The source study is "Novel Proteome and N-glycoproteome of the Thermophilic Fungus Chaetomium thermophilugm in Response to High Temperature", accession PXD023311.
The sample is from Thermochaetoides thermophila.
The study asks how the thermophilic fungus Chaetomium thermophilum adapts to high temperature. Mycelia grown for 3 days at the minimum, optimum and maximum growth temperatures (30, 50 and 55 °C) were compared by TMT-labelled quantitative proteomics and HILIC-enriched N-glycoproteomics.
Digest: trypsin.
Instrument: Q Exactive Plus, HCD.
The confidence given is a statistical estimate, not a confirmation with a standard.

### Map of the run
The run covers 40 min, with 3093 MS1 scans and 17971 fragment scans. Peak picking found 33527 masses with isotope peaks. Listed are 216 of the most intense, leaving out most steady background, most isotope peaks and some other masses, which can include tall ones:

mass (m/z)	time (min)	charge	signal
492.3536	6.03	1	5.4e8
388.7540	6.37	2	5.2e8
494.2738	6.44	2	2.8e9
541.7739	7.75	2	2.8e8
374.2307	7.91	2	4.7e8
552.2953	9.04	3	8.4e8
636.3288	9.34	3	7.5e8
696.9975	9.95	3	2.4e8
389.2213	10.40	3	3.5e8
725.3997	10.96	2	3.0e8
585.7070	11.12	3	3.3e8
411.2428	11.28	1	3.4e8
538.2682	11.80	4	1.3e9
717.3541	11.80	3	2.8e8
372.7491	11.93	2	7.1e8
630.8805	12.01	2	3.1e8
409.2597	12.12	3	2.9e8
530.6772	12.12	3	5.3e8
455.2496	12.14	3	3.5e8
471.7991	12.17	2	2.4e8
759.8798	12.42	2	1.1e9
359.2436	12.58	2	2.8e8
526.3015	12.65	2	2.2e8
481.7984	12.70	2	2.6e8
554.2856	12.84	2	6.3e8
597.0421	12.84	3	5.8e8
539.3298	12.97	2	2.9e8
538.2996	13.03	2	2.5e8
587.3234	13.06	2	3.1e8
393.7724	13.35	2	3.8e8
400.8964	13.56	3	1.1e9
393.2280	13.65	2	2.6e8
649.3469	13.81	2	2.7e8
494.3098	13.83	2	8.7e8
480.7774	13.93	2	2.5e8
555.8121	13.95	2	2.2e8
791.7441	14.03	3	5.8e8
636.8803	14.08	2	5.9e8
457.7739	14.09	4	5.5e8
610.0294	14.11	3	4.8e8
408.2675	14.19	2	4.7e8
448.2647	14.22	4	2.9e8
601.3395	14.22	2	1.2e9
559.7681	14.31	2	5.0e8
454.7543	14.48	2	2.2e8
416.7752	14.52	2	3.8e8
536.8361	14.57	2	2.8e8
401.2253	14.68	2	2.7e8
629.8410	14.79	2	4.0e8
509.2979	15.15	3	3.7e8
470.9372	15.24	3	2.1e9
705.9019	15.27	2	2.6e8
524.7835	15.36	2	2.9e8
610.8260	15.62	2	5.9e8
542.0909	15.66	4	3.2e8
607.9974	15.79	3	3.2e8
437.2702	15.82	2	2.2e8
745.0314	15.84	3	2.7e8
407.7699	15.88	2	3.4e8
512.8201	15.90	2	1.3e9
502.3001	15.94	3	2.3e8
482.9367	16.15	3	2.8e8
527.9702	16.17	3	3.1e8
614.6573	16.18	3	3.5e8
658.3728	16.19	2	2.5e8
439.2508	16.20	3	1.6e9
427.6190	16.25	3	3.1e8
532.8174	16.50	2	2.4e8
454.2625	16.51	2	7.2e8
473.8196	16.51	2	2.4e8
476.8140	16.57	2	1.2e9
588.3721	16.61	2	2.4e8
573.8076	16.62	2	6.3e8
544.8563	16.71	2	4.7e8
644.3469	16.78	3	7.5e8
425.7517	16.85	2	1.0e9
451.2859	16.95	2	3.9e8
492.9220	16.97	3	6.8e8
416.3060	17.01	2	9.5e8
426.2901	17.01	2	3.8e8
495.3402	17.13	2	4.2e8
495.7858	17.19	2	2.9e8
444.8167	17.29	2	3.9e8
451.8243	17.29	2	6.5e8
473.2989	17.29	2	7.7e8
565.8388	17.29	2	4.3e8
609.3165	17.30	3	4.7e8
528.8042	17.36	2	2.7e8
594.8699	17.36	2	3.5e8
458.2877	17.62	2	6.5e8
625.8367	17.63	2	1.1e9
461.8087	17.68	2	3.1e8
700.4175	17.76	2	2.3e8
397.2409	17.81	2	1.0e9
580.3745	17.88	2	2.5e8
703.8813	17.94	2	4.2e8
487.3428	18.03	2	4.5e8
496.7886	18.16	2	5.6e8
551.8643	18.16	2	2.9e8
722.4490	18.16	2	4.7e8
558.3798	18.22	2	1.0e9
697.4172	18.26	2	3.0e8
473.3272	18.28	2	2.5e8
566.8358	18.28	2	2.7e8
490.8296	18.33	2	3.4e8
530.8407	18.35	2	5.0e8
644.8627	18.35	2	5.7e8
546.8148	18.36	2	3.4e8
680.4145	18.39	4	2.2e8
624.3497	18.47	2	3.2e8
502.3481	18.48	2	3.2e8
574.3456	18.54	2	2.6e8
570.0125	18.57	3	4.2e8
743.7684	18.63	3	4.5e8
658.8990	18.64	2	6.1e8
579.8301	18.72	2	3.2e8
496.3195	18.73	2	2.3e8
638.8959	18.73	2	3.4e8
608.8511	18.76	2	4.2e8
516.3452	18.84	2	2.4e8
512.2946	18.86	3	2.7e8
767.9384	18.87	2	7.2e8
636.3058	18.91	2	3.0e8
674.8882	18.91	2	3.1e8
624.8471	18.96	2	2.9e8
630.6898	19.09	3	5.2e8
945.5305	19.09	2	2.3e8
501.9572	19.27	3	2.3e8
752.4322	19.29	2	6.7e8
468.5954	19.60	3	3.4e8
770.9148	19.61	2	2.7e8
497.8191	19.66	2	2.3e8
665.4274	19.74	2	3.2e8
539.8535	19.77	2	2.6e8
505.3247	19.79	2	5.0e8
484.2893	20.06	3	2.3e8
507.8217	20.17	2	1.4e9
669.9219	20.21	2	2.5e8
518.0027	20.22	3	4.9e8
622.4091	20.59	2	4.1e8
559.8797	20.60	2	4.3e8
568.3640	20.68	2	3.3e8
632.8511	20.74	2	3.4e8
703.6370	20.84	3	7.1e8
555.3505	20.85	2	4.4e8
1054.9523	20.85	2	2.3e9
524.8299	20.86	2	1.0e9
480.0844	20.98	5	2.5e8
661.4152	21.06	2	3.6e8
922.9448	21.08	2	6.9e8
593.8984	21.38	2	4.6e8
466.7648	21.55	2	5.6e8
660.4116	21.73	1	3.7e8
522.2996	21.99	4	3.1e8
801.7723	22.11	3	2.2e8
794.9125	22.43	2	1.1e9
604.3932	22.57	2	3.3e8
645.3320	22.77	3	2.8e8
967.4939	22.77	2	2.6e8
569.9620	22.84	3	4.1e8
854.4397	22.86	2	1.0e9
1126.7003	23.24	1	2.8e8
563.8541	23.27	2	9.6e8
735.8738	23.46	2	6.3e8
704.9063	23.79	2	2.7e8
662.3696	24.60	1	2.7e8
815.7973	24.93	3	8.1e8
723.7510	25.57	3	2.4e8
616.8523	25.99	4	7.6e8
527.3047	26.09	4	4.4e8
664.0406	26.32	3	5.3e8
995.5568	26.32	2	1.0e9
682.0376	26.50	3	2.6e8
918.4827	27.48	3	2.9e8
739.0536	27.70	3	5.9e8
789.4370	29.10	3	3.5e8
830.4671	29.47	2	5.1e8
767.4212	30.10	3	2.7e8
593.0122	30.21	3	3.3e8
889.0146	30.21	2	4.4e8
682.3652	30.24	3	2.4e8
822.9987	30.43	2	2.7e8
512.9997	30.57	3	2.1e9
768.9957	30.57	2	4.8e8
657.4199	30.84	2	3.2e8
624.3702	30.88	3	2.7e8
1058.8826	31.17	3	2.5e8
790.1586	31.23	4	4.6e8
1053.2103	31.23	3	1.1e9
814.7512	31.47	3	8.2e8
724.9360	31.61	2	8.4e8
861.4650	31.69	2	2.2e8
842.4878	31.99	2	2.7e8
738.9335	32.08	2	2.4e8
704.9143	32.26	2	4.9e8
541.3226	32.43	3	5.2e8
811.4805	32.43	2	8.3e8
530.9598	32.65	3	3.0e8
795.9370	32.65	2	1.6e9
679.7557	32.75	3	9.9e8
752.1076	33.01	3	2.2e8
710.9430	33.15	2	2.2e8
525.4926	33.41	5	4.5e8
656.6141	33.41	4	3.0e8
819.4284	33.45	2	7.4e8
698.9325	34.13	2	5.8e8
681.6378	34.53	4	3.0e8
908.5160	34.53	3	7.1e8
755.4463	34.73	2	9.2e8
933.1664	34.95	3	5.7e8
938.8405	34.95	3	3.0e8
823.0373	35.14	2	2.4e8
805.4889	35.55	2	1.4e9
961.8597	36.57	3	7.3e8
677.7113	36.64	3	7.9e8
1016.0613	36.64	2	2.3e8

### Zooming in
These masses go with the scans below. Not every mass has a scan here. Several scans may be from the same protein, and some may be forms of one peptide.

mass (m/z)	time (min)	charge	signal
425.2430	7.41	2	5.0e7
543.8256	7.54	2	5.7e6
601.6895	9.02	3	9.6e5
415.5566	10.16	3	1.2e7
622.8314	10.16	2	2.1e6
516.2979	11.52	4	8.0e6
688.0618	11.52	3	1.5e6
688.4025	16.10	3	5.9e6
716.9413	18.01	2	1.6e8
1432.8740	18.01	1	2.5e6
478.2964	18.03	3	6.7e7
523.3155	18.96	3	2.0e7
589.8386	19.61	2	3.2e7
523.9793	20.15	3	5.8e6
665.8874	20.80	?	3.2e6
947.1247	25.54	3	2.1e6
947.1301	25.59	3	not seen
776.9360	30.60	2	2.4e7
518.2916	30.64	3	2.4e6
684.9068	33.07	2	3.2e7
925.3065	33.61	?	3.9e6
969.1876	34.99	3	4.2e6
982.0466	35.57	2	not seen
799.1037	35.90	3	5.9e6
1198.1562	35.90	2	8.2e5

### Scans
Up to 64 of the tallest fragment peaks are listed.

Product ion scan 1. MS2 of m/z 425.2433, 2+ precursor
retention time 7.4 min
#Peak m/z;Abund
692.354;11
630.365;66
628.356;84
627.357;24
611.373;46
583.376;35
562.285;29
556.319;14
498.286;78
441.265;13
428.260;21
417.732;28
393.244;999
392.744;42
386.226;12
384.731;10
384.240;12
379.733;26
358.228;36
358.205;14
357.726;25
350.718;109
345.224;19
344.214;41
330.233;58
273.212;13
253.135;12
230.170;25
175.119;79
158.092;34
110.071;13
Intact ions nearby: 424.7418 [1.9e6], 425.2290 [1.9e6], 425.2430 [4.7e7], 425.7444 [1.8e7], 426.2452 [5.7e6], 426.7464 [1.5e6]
Peak annotations: no assignments
Call: no confident match

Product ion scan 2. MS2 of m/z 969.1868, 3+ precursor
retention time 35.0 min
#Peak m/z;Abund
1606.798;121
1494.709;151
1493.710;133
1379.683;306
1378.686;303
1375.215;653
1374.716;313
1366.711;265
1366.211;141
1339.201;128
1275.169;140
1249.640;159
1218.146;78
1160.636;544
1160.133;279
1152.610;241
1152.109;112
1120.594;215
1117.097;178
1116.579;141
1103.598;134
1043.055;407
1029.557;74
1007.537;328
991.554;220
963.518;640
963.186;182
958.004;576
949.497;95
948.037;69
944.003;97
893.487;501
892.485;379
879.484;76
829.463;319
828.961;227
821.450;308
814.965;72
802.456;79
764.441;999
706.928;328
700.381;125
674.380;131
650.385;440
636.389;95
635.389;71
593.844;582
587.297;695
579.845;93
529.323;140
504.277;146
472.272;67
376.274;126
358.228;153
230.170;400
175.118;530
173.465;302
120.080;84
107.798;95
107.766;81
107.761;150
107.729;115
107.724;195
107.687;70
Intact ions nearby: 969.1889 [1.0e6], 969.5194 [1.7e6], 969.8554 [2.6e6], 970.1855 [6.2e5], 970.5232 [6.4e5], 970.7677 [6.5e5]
Peak annotations:
175.118,y(1)
504.277,y(4)
674.380,y(6)
821.450,y(7)
892.485,y(8)
991.554,y(9)
1120.594,y(10)
1249.640,y(11)
1378.686,y(12)
1493.710,y(13)
1606.798,y(14)
1103.598,y(17)++
1160.133,y(18)++
358.228,b(1)
472.272,b(2)
587.297,b(3)
700.381,b(4)
529.323,b(5)++
593.844,b(6)++
650.385,b(7)++
706.928,b(8)++
764.441,b(9)++
828.961,b(10)++
893.487,b(11)++
958.004,b(12)++
1007.537,b(13)++
1043.055,b(14)++
1152.109,b(16)++
1366.211,b(20)++
949.497,b(12)-NH3++
963.186,prec-H2O+++
963.518,prec-NH3+++
120.080,immonium F
230.170,intact tag
829.463,b(10)++ M+1
1152.610,b(16)++ M+1
1160.636,y(18)++ M+1
1366.711,b(20)++ M+1
1379.683,y(12) M+1
1494.709,y(13) M+1
Call: (tmt)-QNDIK(tmt)EILDEEEVAFAVTLDR - 0.99
From: Alanine--tRNA ligase (ALA1, G0SF58, Chaetomium thermophilum)

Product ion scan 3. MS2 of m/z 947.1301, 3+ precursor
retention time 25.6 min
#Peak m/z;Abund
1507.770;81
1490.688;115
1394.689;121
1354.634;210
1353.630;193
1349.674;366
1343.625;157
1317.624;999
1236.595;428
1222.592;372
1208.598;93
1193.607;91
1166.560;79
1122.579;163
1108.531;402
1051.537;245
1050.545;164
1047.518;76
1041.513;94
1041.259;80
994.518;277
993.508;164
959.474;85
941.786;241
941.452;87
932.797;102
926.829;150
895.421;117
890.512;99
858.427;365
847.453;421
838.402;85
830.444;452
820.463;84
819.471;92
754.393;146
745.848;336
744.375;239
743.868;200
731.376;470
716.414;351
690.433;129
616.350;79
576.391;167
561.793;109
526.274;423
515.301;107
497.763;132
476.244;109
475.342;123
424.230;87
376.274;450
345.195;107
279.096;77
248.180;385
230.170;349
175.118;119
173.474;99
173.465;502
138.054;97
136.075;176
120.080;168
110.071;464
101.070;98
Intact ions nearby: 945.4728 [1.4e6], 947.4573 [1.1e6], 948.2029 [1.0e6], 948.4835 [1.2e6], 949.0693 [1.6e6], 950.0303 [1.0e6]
Peak annotations:
376.274,y(1)
475.342,y(2)
576.391,y(3)
690.433,y(4)
819.471,y(5)
890.512,y(6)
1050.545,y(7)
1222.592,y(9)
1353.630,y(10)
1490.688,y(11)
745.848,y(11)++
345.195,b(1)
515.301,b(3)
616.350,b(4)
731.376,b(5)
830.444,b(6)
993.508,b(7)
1108.531,b(8)
1236.595,b(9)
1349.674,b(10)
743.868,b(11)++
895.421,b(14)++
1208.598,a(9)
941.452,prec-NH3+++
279.096,internal YD
101.070,immonium Q
110.071,immonium H
136.075,immonium Y
230.170,intact tag
744.375,b(11)++ M+1
941.786,prec-NH3+++ M+1
1354.634,y(10) M+1
Call: (tmt)-DGLTDVYDQIHMGN(deam)C(cam)AENTVK(tmt) - 0.85; or none of these - 0.15
From: acetyl-CoA C-acetyltransferase (CTHT_0034340, G0S665, Chaetomium thermophilum)

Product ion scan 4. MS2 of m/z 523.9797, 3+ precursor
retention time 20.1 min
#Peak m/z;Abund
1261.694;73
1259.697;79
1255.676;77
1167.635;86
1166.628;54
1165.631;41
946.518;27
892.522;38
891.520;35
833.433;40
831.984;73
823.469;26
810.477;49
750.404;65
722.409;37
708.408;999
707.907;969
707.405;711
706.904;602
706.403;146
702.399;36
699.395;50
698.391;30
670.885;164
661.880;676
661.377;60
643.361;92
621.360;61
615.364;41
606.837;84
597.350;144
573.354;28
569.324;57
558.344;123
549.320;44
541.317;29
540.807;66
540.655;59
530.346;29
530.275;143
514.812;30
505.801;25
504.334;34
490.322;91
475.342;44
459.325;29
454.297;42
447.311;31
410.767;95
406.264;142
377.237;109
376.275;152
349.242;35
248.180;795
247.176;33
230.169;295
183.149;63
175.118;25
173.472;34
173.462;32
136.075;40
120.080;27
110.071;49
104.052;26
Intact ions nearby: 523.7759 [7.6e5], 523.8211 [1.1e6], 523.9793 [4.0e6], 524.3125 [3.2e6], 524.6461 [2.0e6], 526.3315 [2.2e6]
Peak annotations: no assignments
Call: no confident match

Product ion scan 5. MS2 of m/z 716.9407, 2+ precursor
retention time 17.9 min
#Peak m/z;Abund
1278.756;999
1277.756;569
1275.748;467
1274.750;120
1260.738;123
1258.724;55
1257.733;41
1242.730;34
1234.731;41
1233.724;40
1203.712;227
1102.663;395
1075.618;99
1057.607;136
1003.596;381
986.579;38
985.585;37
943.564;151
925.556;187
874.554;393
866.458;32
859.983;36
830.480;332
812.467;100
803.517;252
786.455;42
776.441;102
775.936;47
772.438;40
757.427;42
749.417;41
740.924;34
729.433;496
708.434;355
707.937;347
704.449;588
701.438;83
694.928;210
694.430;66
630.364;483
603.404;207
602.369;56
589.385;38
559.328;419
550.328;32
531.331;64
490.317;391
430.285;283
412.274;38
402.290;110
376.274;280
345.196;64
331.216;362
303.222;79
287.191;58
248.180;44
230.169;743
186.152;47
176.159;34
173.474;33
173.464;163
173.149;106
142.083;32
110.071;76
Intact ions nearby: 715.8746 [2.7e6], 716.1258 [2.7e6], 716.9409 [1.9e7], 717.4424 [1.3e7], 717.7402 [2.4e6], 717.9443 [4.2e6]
Peak annotations:
376.274,y(1)
490.317,y(2)
603.404,y(3)
704.449,y(4)
803.517,y(5)
874.554,y(6)
1003.596,y(7)
1102.663,y(8)
331.216,b(1)
430.285,b(2)
559.328,b(3)
630.364,b(4)
729.433,b(5)
830.480,b(6)
943.564,b(7)
1057.607,b(8)
985.585,y(7)-H2O
412.274,b(2)-H2O
812.467,b(6)-H2O
925.556,b(7)-H2O
303.222,a(1)
402.290,a(2)
531.331,a(3)
602.369,a(4)
701.438,a(5)
707.937,prec-H2O++
708.434,prec-NH3++
230.169,intact tag
Call: (tmt)-TVEAVTINK(tmt) - 0.99
From: acetyl-CoA C-acetyltransferase (CTHT_0034340, G0S665, Chaetomium thermophilum)

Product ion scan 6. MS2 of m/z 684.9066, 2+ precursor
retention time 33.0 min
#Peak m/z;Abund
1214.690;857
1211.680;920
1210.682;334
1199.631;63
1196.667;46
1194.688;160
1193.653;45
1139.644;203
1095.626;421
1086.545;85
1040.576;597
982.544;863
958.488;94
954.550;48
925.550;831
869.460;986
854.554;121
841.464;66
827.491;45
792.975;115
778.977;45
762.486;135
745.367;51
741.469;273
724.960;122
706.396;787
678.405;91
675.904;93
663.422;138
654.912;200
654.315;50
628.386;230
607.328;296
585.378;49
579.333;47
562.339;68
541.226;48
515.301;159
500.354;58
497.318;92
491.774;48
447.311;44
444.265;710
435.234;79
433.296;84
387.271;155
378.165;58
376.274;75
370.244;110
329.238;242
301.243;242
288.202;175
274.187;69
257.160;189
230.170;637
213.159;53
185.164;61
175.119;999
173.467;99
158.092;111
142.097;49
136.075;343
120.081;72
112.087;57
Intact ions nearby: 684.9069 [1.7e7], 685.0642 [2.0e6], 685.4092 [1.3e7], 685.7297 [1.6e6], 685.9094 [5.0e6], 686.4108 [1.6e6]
Peak annotations:
175.119,y(1)
274.187,y(2)
387.271,y(3)
500.354,y(4)
663.422,y(5)
762.486,y(6)
925.550,y(7)
1040.576,y(8)
329.238,b(1)
444.265,b(2)
607.328,b(3)
706.396,b(4)
869.460,b(5)
982.544,b(6)
1095.626,b(7)
1194.688,b(8)
158.092,y(1)-NH3
257.160,y(2)-NH3
370.244,y(3)-NH3
301.243,a(1)
579.333,a(3)
678.405,a(4)
841.464,a(5)
954.550,a(6)
675.904,prec-H2O++
185.164,internal LV-CO
213.159,internal LV
378.165,internal DYV
541.226,internal DYVY
112.087,immonium R-NH3
136.075,immonium Y
230.170,intact tag
Call: (tmt)-VDYVYLLVR - 0.99
From: DNA-directed RNA polymerases I, II, and III subunit RPABC3 (CTHT_0033930, G0S625, Chaetomium thermophilum)

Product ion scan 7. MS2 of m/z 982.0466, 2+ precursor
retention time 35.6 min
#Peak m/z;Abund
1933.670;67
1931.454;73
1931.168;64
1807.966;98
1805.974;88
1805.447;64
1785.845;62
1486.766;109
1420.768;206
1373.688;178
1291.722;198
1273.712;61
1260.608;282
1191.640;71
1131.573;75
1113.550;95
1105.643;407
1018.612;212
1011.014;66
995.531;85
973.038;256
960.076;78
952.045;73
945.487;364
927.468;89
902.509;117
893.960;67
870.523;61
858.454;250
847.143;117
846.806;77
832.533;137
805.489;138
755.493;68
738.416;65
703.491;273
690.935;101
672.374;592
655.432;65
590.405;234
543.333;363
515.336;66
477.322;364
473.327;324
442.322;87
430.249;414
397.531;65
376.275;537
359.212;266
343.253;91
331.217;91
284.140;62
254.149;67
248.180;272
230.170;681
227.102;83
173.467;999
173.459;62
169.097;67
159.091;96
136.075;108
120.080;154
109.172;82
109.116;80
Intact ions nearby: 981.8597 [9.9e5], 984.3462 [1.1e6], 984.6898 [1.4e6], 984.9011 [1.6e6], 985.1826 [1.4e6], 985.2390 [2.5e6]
Peak annotations:
376.275,y(1)
477.322,y(2)
590.405,y(3)
703.491,y(4)
832.533,y(5)
1018.612,y(6)
1105.643,y(7)
1291.722,y(8)
1420.768,y(9)
359.212,b(1)
430.249,b(2)
543.333,b(3)
672.374,b(4)
858.454,b(5)
945.487,b(6)
1131.573,b(7)
1260.608,b(8)
1373.688,b(9)
1486.766,b(10)
1273.712,y(8)-H2O
927.468,b(6)-H2O
1113.550,b(7)-H2O
331.217,a(1)
515.336,a(3)
973.038,prec-H2O++
159.091,immonium W
230.170,intact tag
Call: (tmt)-EAIEWSWELLTK(tmt) - 0.99
From: Alanine--tRNA ligase (ALA1, G0SF58, Chaetomium thermophilum)

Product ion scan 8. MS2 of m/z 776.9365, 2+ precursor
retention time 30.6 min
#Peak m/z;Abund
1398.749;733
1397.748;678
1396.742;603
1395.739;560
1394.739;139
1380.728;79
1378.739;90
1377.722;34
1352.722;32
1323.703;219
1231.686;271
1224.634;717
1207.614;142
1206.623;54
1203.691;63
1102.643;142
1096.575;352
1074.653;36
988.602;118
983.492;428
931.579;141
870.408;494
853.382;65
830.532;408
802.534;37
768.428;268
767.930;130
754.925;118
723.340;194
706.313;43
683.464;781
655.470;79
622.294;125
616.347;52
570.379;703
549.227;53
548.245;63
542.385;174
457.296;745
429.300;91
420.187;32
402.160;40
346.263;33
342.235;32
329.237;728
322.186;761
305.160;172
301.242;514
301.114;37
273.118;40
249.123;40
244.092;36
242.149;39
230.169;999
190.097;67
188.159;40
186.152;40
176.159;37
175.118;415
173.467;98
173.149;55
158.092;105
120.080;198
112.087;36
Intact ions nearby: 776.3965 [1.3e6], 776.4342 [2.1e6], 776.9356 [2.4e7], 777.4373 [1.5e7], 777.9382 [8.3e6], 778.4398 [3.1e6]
Peak annotations:
175.118,y(1)
322.186,y(2)
622.294,y(5)
723.340,y(6)
870.408,y(7)
983.492,y(8)
1096.575,y(9)
1224.634,y(10)
329.237,b(1)
457.296,b(2)
570.379,b(3)
683.464,b(4)
830.532,b(5)
931.579,b(6)
988.602,b(7)
1102.643,b(8)
1231.686,b(9)
158.092,y(1)-NH3
305.160,y(2)-NH3
548.245,y(4)-NH3
706.313,y(6)-NH3
853.382,y(7)-NH3
1206.623,y(10)-H2O
1207.614,y(10)-NH3
301.242,a(1)
429.300,a(2)
542.385,a(3)
655.470,a(4)
802.534,a(5)
1074.653,a(8)
1203.691,a(9)
767.930,prec-H2O++
768.428,prec-NH3++
242.149,internal QL
244.092,internal NE
249.123,internal FT
273.118,internal TGN
301.114,internal GNE
402.160,internal TGNE
420.187,internal FTGN
112.087,immonium R-NH3
120.080,immonium F
230.169,intact tag
Call: (tmt)-VQLIFTGNEFR - 0.99
From: Alanine--tRNA ligase (ALA1, G0SF58, Chaetomium thermophilum)

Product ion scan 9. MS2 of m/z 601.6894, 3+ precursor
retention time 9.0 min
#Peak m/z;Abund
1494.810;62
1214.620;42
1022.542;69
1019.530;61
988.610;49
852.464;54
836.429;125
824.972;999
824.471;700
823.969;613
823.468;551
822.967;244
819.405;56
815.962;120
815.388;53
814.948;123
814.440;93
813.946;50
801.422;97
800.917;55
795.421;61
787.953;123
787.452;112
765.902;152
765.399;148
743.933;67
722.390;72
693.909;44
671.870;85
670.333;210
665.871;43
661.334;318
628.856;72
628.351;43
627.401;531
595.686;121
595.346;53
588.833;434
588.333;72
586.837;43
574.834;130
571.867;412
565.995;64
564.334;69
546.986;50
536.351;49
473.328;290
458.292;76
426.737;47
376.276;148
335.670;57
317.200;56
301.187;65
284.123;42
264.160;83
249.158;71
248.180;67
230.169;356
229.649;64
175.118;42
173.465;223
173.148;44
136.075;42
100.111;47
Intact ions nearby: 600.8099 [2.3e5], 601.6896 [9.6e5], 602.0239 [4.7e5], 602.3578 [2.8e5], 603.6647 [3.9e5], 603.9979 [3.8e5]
Peak annotations:
376.276,y(1)
473.328,y(2)
627.401,y(4)
536.351,y(6)++
571.867,y(7)++
743.933,y(10)++
317.200,b(1)
661.334,b(4)
819.405,b(6)
588.833,b(7)++
665.871,b(9)++
628.351,b(8)-H2O++
595.686,prec-H2O+++
230.169,intact tag
Call: (tmt)-STQDASK(tmt)PGPK(tmt) - 0.99
From: Putative U4/U6 small nuclear ribonucleoprotein (CTHT_0002950, G0RZH2, Chaetomium thermophilum)

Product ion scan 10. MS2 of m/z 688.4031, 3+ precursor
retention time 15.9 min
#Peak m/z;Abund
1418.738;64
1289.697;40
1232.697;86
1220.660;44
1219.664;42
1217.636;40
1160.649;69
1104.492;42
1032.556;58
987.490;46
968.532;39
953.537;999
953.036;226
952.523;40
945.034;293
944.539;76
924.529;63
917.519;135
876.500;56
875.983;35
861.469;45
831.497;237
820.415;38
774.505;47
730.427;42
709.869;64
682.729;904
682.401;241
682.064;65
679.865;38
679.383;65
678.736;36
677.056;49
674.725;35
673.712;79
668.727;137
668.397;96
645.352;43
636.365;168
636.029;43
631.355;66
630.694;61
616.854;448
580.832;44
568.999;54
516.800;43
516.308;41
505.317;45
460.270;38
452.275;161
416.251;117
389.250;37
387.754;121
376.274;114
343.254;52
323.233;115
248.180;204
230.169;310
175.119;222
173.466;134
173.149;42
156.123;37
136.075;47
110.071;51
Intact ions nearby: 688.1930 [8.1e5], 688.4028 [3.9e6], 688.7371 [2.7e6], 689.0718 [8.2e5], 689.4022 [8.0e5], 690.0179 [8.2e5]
Peak annotations:
175.119,y(1)
323.233,y(3)++
774.505,y(4)
387.754,y(4)++
452.275,y(5)++
516.800,y(6)++
1232.697,y(8)
616.854,y(8)++
568.999,y(10)+++
831.497,b(3)
416.251,b(3)++
516.308,b(5)++
1160.649,b(6)
580.832,b(6)++
1289.697,b(7)
645.352,b(7)++
1418.738,b(8)
709.869,b(8)++
945.034,b(10)++
682.401,prec-H2O+++
682.729,prec-NH3+++
230.169,intact tag
Call: (tmt)-EK(tmt)DSLEEEIK(tmt)R - 0.99
From: M protein repeat protein (CTHT_0066770, G0SGL6, Chaetomium thermophilum)

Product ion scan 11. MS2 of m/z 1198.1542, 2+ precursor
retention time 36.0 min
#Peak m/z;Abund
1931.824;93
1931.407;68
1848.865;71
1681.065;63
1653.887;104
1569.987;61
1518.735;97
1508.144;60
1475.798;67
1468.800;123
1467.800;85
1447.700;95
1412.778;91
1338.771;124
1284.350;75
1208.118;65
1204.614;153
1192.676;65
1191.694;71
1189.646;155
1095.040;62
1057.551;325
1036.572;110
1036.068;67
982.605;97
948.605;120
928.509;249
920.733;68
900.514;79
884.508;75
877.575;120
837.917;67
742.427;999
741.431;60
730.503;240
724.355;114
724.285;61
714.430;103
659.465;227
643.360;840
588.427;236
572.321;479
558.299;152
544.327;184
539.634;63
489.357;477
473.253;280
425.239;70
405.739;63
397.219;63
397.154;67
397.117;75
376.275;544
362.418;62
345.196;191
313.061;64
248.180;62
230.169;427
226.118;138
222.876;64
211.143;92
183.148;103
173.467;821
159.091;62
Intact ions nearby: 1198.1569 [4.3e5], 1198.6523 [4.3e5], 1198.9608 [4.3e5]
Peak annotations:
376.275,y(1)
489.357,y(2)
588.427,y(3)
659.465,y(4)
730.503,y(5)
877.575,y(6)
948.605,y(7)
1191.694,y(9)
1338.771,y(10)
1467.800,y(11)
1653.887,y(12)
345.196,b(1)
473.253,b(2)
572.321,b(3)
643.360,b(4)
742.427,b(5)
928.509,b(6)
1057.551,b(7)
1204.614,b(8)
1447.700,b(10)
1518.735,b(11)
544.327,a(3)
714.430,a(5)
900.514,a(6)
1189.646,prec-NH3++
159.091,immonium W
230.169,intact tag
1468.800,y(11) M+1
Call: (tmt)-DQVAVWEFNEAFAAVIK(tmt) - 0.99
From: acetyl-CoA C-acetyltransferase (CTHT_0034340, G0S665, Chaetomium thermophilum)

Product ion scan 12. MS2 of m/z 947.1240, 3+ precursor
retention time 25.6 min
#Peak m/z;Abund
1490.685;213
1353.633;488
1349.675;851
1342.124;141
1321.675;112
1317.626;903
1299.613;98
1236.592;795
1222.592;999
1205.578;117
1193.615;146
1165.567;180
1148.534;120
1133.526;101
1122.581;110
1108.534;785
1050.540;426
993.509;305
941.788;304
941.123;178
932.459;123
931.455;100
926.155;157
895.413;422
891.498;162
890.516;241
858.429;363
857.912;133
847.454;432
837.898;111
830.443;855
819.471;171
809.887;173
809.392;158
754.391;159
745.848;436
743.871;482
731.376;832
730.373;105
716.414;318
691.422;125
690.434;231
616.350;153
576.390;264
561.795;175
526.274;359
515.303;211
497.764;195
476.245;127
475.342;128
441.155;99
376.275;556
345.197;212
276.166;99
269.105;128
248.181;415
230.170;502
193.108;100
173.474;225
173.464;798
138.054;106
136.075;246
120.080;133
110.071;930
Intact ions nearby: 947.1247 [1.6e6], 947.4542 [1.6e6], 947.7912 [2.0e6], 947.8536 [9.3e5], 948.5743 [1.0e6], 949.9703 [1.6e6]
The same precursor as scan 3 and at about the same time. The peaks in common include scan 3's y(4), y(5), y(6), y(7), y(9), y(10), y(11) and y(11)++.
Peak annotations:
376.275,y(1)
475.342,y(2)
576.390,y(3)
690.434,y(4)
819.471,y(5)
890.516,y(6)
1050.540,y(7)
1165.567,y(8)
1222.592,y(9)
1353.633,y(10)
1490.685,y(11)
745.848,y(11)++
345.197,b(1)
515.303,b(3)
616.350,b(4)
731.376,b(5)
830.443,b(6)
993.509,b(7)
1108.534,b(8)
1236.592,b(9)
1349.675,b(10)
743.871,b(11)++
809.392,b(12)++
837.898,b(13)++
895.413,b(14)++
1148.534,y(8)-NH3
857.912,y(13)-NH3++
1321.675,a(10)
941.123,prec-H2O+++
269.105,internal HM
441.155,internal HMGN(deam)
110.071,immonium H
136.075,immonium Y
230.170,intact tag
809.887,b(12)++ M+1
Call: (tmt)-DGLTDVYDQIHMGN(deam)C(cam)AENTVK(tmt) - 0.99
From: acetyl-CoA C-acetyltransferase (CTHT_0034340, G0S665, Chaetomium thermophilum)

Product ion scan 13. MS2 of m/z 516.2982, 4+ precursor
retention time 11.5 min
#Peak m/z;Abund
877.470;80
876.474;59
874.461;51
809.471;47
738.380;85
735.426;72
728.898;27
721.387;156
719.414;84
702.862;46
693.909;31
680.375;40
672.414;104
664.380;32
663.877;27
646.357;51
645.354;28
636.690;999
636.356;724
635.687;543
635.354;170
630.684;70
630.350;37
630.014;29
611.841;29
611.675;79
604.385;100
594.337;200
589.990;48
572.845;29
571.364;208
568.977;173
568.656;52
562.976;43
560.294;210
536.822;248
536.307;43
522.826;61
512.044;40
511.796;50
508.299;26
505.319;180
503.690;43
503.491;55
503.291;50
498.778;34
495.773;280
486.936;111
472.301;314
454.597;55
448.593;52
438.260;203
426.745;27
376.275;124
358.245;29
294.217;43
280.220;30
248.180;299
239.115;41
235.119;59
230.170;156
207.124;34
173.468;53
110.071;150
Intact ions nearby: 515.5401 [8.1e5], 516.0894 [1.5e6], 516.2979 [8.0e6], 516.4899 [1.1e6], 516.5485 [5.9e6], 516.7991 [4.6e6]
Peak annotations:
376.275,y(1)
505.319,y(2)
604.385,y(3)
719.414,y(4)
438.260,y(5)++
495.773,y(6)++
560.294,y(7)++
702.862,y(10)++
738.380,y(11)++
294.217,b(1)++
358.245,b(3)++
472.301,b(5)++
536.822,b(6)++
594.337,b(7)++
448.593,b(8)+++
486.936,b(9)+++
562.976,b(11)+++
663.877,b(8)-NH3++
721.387,b(9)-NH3++
511.796,prec-H2O++++
512.044,prec-NH3++++
230.170,intact tag
664.380,b(8)-NH3++ M+1
Call: (tmt)-K(tmt)AGLDEDRDVEK(tmt) - 0.99
From: Putative U4/U6 small nuclear ribonucleoprotein (CTHT_0002950, G0RZH2, Chaetomium thermophilum)

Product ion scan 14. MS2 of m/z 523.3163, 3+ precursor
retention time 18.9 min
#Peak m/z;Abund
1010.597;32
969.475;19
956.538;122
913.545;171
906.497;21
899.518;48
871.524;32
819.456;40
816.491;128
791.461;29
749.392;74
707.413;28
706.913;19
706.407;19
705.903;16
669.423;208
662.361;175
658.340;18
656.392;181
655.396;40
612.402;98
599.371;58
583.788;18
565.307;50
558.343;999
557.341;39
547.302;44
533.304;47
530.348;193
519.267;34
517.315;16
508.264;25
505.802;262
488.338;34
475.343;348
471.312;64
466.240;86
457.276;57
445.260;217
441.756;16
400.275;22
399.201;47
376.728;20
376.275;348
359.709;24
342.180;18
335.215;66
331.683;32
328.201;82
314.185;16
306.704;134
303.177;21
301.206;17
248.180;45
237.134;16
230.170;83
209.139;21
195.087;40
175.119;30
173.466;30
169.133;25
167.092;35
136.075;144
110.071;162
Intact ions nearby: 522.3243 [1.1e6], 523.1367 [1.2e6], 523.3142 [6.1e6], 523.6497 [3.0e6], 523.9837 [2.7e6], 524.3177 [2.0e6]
Peak annotations:
376.275,y(1)
475.343,y(2)
612.402,y(3)
306.704,y(3)++
669.423,y(4)
335.215,y(4)++
816.491,y(5)
913.545,y(6)
457.276,y(6)++
1010.597,y(7)
505.802,y(7)++
301.206,b(1)
445.260,b(3)
558.343,b(4)
655.396,b(5)
899.518,b(7)
956.538,b(8)
547.302,b(9)++
530.348,a(4)
871.524,a(7)
517.315,prec-H2O+++
167.092,internal GH-CO
195.087,internal GH
209.139,internal HV-CO
237.134,internal HV
342.180,internal PPF
399.201,internal PPFG
110.071,immonium H
230.170,intact tag
Call: (tmt)-ASGLPPFGHVK(tmt) - 0.99
From: acetyl-CoA C-acetyltransferase (CTHT_0034340, G0S665, Chaetomium thermophilum)

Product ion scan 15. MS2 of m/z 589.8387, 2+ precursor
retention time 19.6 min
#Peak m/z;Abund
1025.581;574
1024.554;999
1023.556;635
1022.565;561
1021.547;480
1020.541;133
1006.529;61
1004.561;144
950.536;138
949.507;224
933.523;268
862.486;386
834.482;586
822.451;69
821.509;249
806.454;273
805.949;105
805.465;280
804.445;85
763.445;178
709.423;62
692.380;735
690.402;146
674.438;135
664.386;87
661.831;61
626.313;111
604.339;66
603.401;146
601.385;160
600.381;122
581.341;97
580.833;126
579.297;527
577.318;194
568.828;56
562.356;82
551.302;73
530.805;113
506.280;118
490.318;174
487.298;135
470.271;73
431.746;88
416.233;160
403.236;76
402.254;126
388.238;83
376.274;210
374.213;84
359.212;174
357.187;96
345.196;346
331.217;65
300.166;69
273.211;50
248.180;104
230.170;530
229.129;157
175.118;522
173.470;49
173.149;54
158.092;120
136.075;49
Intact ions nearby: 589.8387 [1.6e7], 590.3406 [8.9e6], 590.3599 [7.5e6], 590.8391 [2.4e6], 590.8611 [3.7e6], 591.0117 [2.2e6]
Peak annotations:
175.118,y(1)
374.213,y(4)
487.298,y(5)
600.381,y(6)
763.445,y(7)
834.482,y(8)
345.196,b(1)
416.233,b(2)
579.297,b(3)
692.380,b(4)
805.465,b(5)
862.486,b(6)
933.523,b(7)
1004.561,b(8)
158.092,y(1)-NH3
229.129,y(2)-NH3
300.166,y(3)-NH3
357.187,y(4)-NH3
470.271,y(5)-NH3
388.238,a(2)
551.302,a(3)
664.386,a(4)
580.833,prec-H2O++
136.075,immonium Y
230.170,intact tag
Call: (tmt)-DAYILGAAR - 0.99
From: acetyl-CoA C-acetyltransferase (CTHT_0034340, G0S665, Chaetomium thermophilum)

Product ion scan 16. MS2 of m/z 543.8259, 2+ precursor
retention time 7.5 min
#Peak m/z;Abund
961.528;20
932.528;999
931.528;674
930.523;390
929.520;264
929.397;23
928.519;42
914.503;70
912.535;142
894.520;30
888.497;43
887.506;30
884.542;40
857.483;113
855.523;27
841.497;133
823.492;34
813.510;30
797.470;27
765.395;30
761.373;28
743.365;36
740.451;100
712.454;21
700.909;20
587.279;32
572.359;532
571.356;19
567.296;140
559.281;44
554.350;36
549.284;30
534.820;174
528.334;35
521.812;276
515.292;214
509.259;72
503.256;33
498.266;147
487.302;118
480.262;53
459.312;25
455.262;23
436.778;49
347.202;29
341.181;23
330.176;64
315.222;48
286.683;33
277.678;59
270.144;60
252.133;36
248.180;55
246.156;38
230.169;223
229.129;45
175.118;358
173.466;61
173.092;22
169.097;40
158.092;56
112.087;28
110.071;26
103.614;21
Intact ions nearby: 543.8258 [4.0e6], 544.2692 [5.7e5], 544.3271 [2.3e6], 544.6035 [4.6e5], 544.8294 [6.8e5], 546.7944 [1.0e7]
Peak annotations:
175.118,y(1)
246.156,y(2)
347.202,y(3)
515.292,y(5)
436.778,y(6)++
487.302,y(7)++
572.359,b(3)
740.451,b(5)
841.497,b(6)
912.535,b(7)
158.092,y(1)-NH3
229.129,y(2)-NH3
330.176,y(3)-NH3
498.266,y(5)-NH3
855.523,y(6)-NH3
554.350,b(3)-H2O
823.492,b(6)-H2O
894.520,b(7)-H2O
712.454,a(5)
884.542,a(7)
534.820,prec-H2O++
252.133,internal PAT-H2O
270.144,internal PAT
341.181,internal PATA
112.087,immonium R-NH3
230.169,intact tag
Call: (ac)-ATK(tmt)PATAR - 0.99
From: deoxyribose-phosphate aldolase (CTHT_0018420, G0S2T5, Chaetomium thermophilum)

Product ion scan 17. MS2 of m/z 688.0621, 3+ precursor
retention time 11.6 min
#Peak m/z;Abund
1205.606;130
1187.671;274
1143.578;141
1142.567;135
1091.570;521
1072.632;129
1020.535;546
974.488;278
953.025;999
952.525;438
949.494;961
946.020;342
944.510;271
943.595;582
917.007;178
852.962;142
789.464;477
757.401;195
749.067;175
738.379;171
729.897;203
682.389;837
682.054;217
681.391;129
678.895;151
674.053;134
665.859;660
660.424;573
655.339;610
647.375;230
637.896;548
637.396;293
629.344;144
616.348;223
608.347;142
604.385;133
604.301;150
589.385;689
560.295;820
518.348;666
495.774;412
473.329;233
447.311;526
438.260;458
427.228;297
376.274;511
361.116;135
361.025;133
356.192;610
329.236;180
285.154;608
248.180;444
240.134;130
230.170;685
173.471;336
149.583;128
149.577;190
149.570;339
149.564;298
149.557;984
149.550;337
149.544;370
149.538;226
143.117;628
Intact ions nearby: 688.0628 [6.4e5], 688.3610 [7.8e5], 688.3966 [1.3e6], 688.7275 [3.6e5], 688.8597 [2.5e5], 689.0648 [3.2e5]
Same neutral mass as scan 13, at another charge and at about the same time. Recurring here: scan 13's y(1), y(3), y(5)++, y(6)++, y(7)++ and y(11)++.
Peak annotations:
376.274,y(1)
604.385,y(3)
438.260,y(5)++
495.774,y(6)++
560.295,y(7)++
738.379,y(11)++
943.595,b(5)
1072.632,b(6)
1187.671,b(7)
729.897,b(9)++
682.054,prec-H2O+++
682.389,prec-NH3+++
230.170,intact tag
Call: (tmt)-K(tmt)AGLDEDRDVEK(tmt) - 0.99
From: Putative U4/U6 small nuclear ribonucleoprotein (CTHT_0002950, G0RZH2, Chaetomium thermophilum)

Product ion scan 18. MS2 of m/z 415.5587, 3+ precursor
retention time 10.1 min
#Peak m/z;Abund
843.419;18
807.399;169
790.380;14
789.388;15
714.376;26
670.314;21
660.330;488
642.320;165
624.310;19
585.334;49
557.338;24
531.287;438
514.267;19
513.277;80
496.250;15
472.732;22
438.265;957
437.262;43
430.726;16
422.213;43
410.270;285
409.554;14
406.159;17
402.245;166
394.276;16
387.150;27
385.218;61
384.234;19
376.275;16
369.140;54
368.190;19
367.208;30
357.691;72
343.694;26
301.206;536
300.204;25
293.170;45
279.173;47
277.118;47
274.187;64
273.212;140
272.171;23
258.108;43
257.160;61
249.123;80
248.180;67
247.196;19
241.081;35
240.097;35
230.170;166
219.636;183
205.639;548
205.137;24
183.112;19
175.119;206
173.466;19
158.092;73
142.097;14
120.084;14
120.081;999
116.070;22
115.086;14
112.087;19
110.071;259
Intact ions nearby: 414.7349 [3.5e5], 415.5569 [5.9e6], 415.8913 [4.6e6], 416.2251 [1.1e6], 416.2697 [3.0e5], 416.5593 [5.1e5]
Peak annotations:
175.119,y(1)
274.187,y(2)
402.245,y(3)
531.287,y(4)
660.330,y(5)
807.399,y(6)
472.732,y(7)++
301.206,b(1)
438.265,b(2)
219.636,b(2)++
585.334,b(3)
293.170,b(3)++
714.376,b(4)
357.691,b(4)++
843.419,b(5)
422.213,b(5)++
158.092,y(1)-NH3
257.160,y(2)-NH3
384.234,y(3)-H2O
385.218,y(3)-NH3
513.277,y(4)-H2O
642.320,y(5)-H2O
789.388,y(6)-H2O
273.212,a(1)
410.270,a(2)
557.338,a(3)
409.554,prec-H2O+++
240.097,internal EQ-H2O
249.123,internal FE-CO
258.108,internal EQ
277.118,internal FE
369.140,internal EEQ-H2O
387.150,internal EEQ
406.159,internal FEE
110.071,immonium H
112.087,immonium R-NH3
120.081,immonium F
230.170,intact tag
Call: (tmt)-AHFEEQVR - 0.99
From: Putative recessive suppressor of secretory protein (CTHT_0073800, G0SHY3, Chaetomium thermophilum)

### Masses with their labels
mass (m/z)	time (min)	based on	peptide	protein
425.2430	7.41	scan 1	not assigned	-
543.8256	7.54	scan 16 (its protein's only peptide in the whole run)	(ac)-ATK(tmt)PATAR	deoxyribose-phosphate aldolase (G0S2T5) (rests on one peptide)
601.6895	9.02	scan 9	(tmt)-STQDASK(tmt)PGPK(tmt)	Putative U4/U6 small nuclear ribonucleoprotein (G0RZH2)
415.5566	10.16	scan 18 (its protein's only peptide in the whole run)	(tmt)-AHFEEQVR	Putative recessive suppressor of secretory protein (G0SHY3) (rests on one peptide)
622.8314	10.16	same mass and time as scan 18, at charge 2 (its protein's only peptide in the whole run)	(tmt)-AHFEEQVR	Putative recessive suppressor of secretory protein (G0SHY3) (rests on one peptide)
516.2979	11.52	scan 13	(tmt)-K(tmt)AGLDEDRDVEK(tmt)	Putative U4/U6 small nuclear ribonucleoprotein (G0RZH2)
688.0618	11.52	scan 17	(tmt)-K(tmt)AGLDEDRDVEK(tmt)	Putative U4/U6 small nuclear ribonucleoprotein (G0RZH2)
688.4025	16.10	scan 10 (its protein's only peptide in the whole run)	(tmt)-EK(tmt)DSLEEEIK(tmt)R	M protein repeat protein (G0SGL6) (rests on one peptide)
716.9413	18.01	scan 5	(tmt)-TVEAVTINK(tmt)	acetyl-CoA C-acetyltransferase (G0S665)
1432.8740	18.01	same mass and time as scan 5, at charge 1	(tmt)-TVEAVTINK(tmt)	acetyl-CoA C-acetyltransferase (G0S665)
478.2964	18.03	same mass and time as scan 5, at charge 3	(tmt)-TVEAVTINK(tmt)	acetyl-CoA C-acetyltransferase (G0S665)
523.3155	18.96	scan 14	(tmt)-ASGLPPFGHVK(tmt)	acetyl-CoA C-acetyltransferase (G0S665)
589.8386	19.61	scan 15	(tmt)-DAYILGAAR	acetyl-CoA C-acetyltransferase (G0S665)
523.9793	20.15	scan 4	not assigned	-
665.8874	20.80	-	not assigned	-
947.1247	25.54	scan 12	(tmt)-DGLTDVYDQIHMGN(deam)C(cam)AENTVK(tmt)	acetyl-CoA C-acetyltransferase (G0S665)
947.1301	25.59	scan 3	(tmt)-DGLTDVYDQIHMGN(deam)C(cam)AENTVK(tmt)	acetyl-CoA C-acetyltransferase (G0S665)
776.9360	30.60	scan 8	(tmt)-VQLIFTGNEFR	ALA1
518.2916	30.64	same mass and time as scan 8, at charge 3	(tmt)-VQLIFTGNEFR	ALA1
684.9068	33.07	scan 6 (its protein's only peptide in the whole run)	(tmt)-VDYVYLLVR	DNA-directed RNA polymerases I, II, and III subunit RPABC3 (G0S625) (rests on one peptide)
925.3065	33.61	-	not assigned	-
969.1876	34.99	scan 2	(tmt)-QNDIK(tmt)EILDEEEVAFAVTLDR	ALA1
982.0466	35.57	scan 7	(tmt)-EAIEWSWELLTK(tmt)	ALA1
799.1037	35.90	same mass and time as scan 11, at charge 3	(tmt)-DQVAVWEFNEAFAAVIK(tmt)	acetyl-CoA C-acetyltransferase (G0S665)
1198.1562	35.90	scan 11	(tmt)-DQVAVWEFNEAFAAVIK(tmt)	acetyl-CoA C-acetyltransferase (G0S665)

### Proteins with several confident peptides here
- Scans 2, 7 and 8: 3 peptides of Alanine--tRNA ligase (ALA1, G0SF58, Chaetomium thermophilum). These scans cover residues 260-271, 516-536 and 647-657 of its 1105 residues.
- Scans 3, 5, 11, 12, 14 and 15: 5 peptides of acetyl-CoA C-acetyltransferase (CTHT_0034340, G0S665, Chaetomium thermophilum). These scans cover residues 35-43, 110-118, 160-170, 178-198 and 343-359 of its 428 residues.
- Scans 9, 13 and 17: 2 peptides of Putative U4/U6 small nuclear ribonucleoprotein (CTHT_0002950, G0RZH2, Chaetomium thermophilum). These scans cover residues 79-89 and 153-164 of its 478 residues.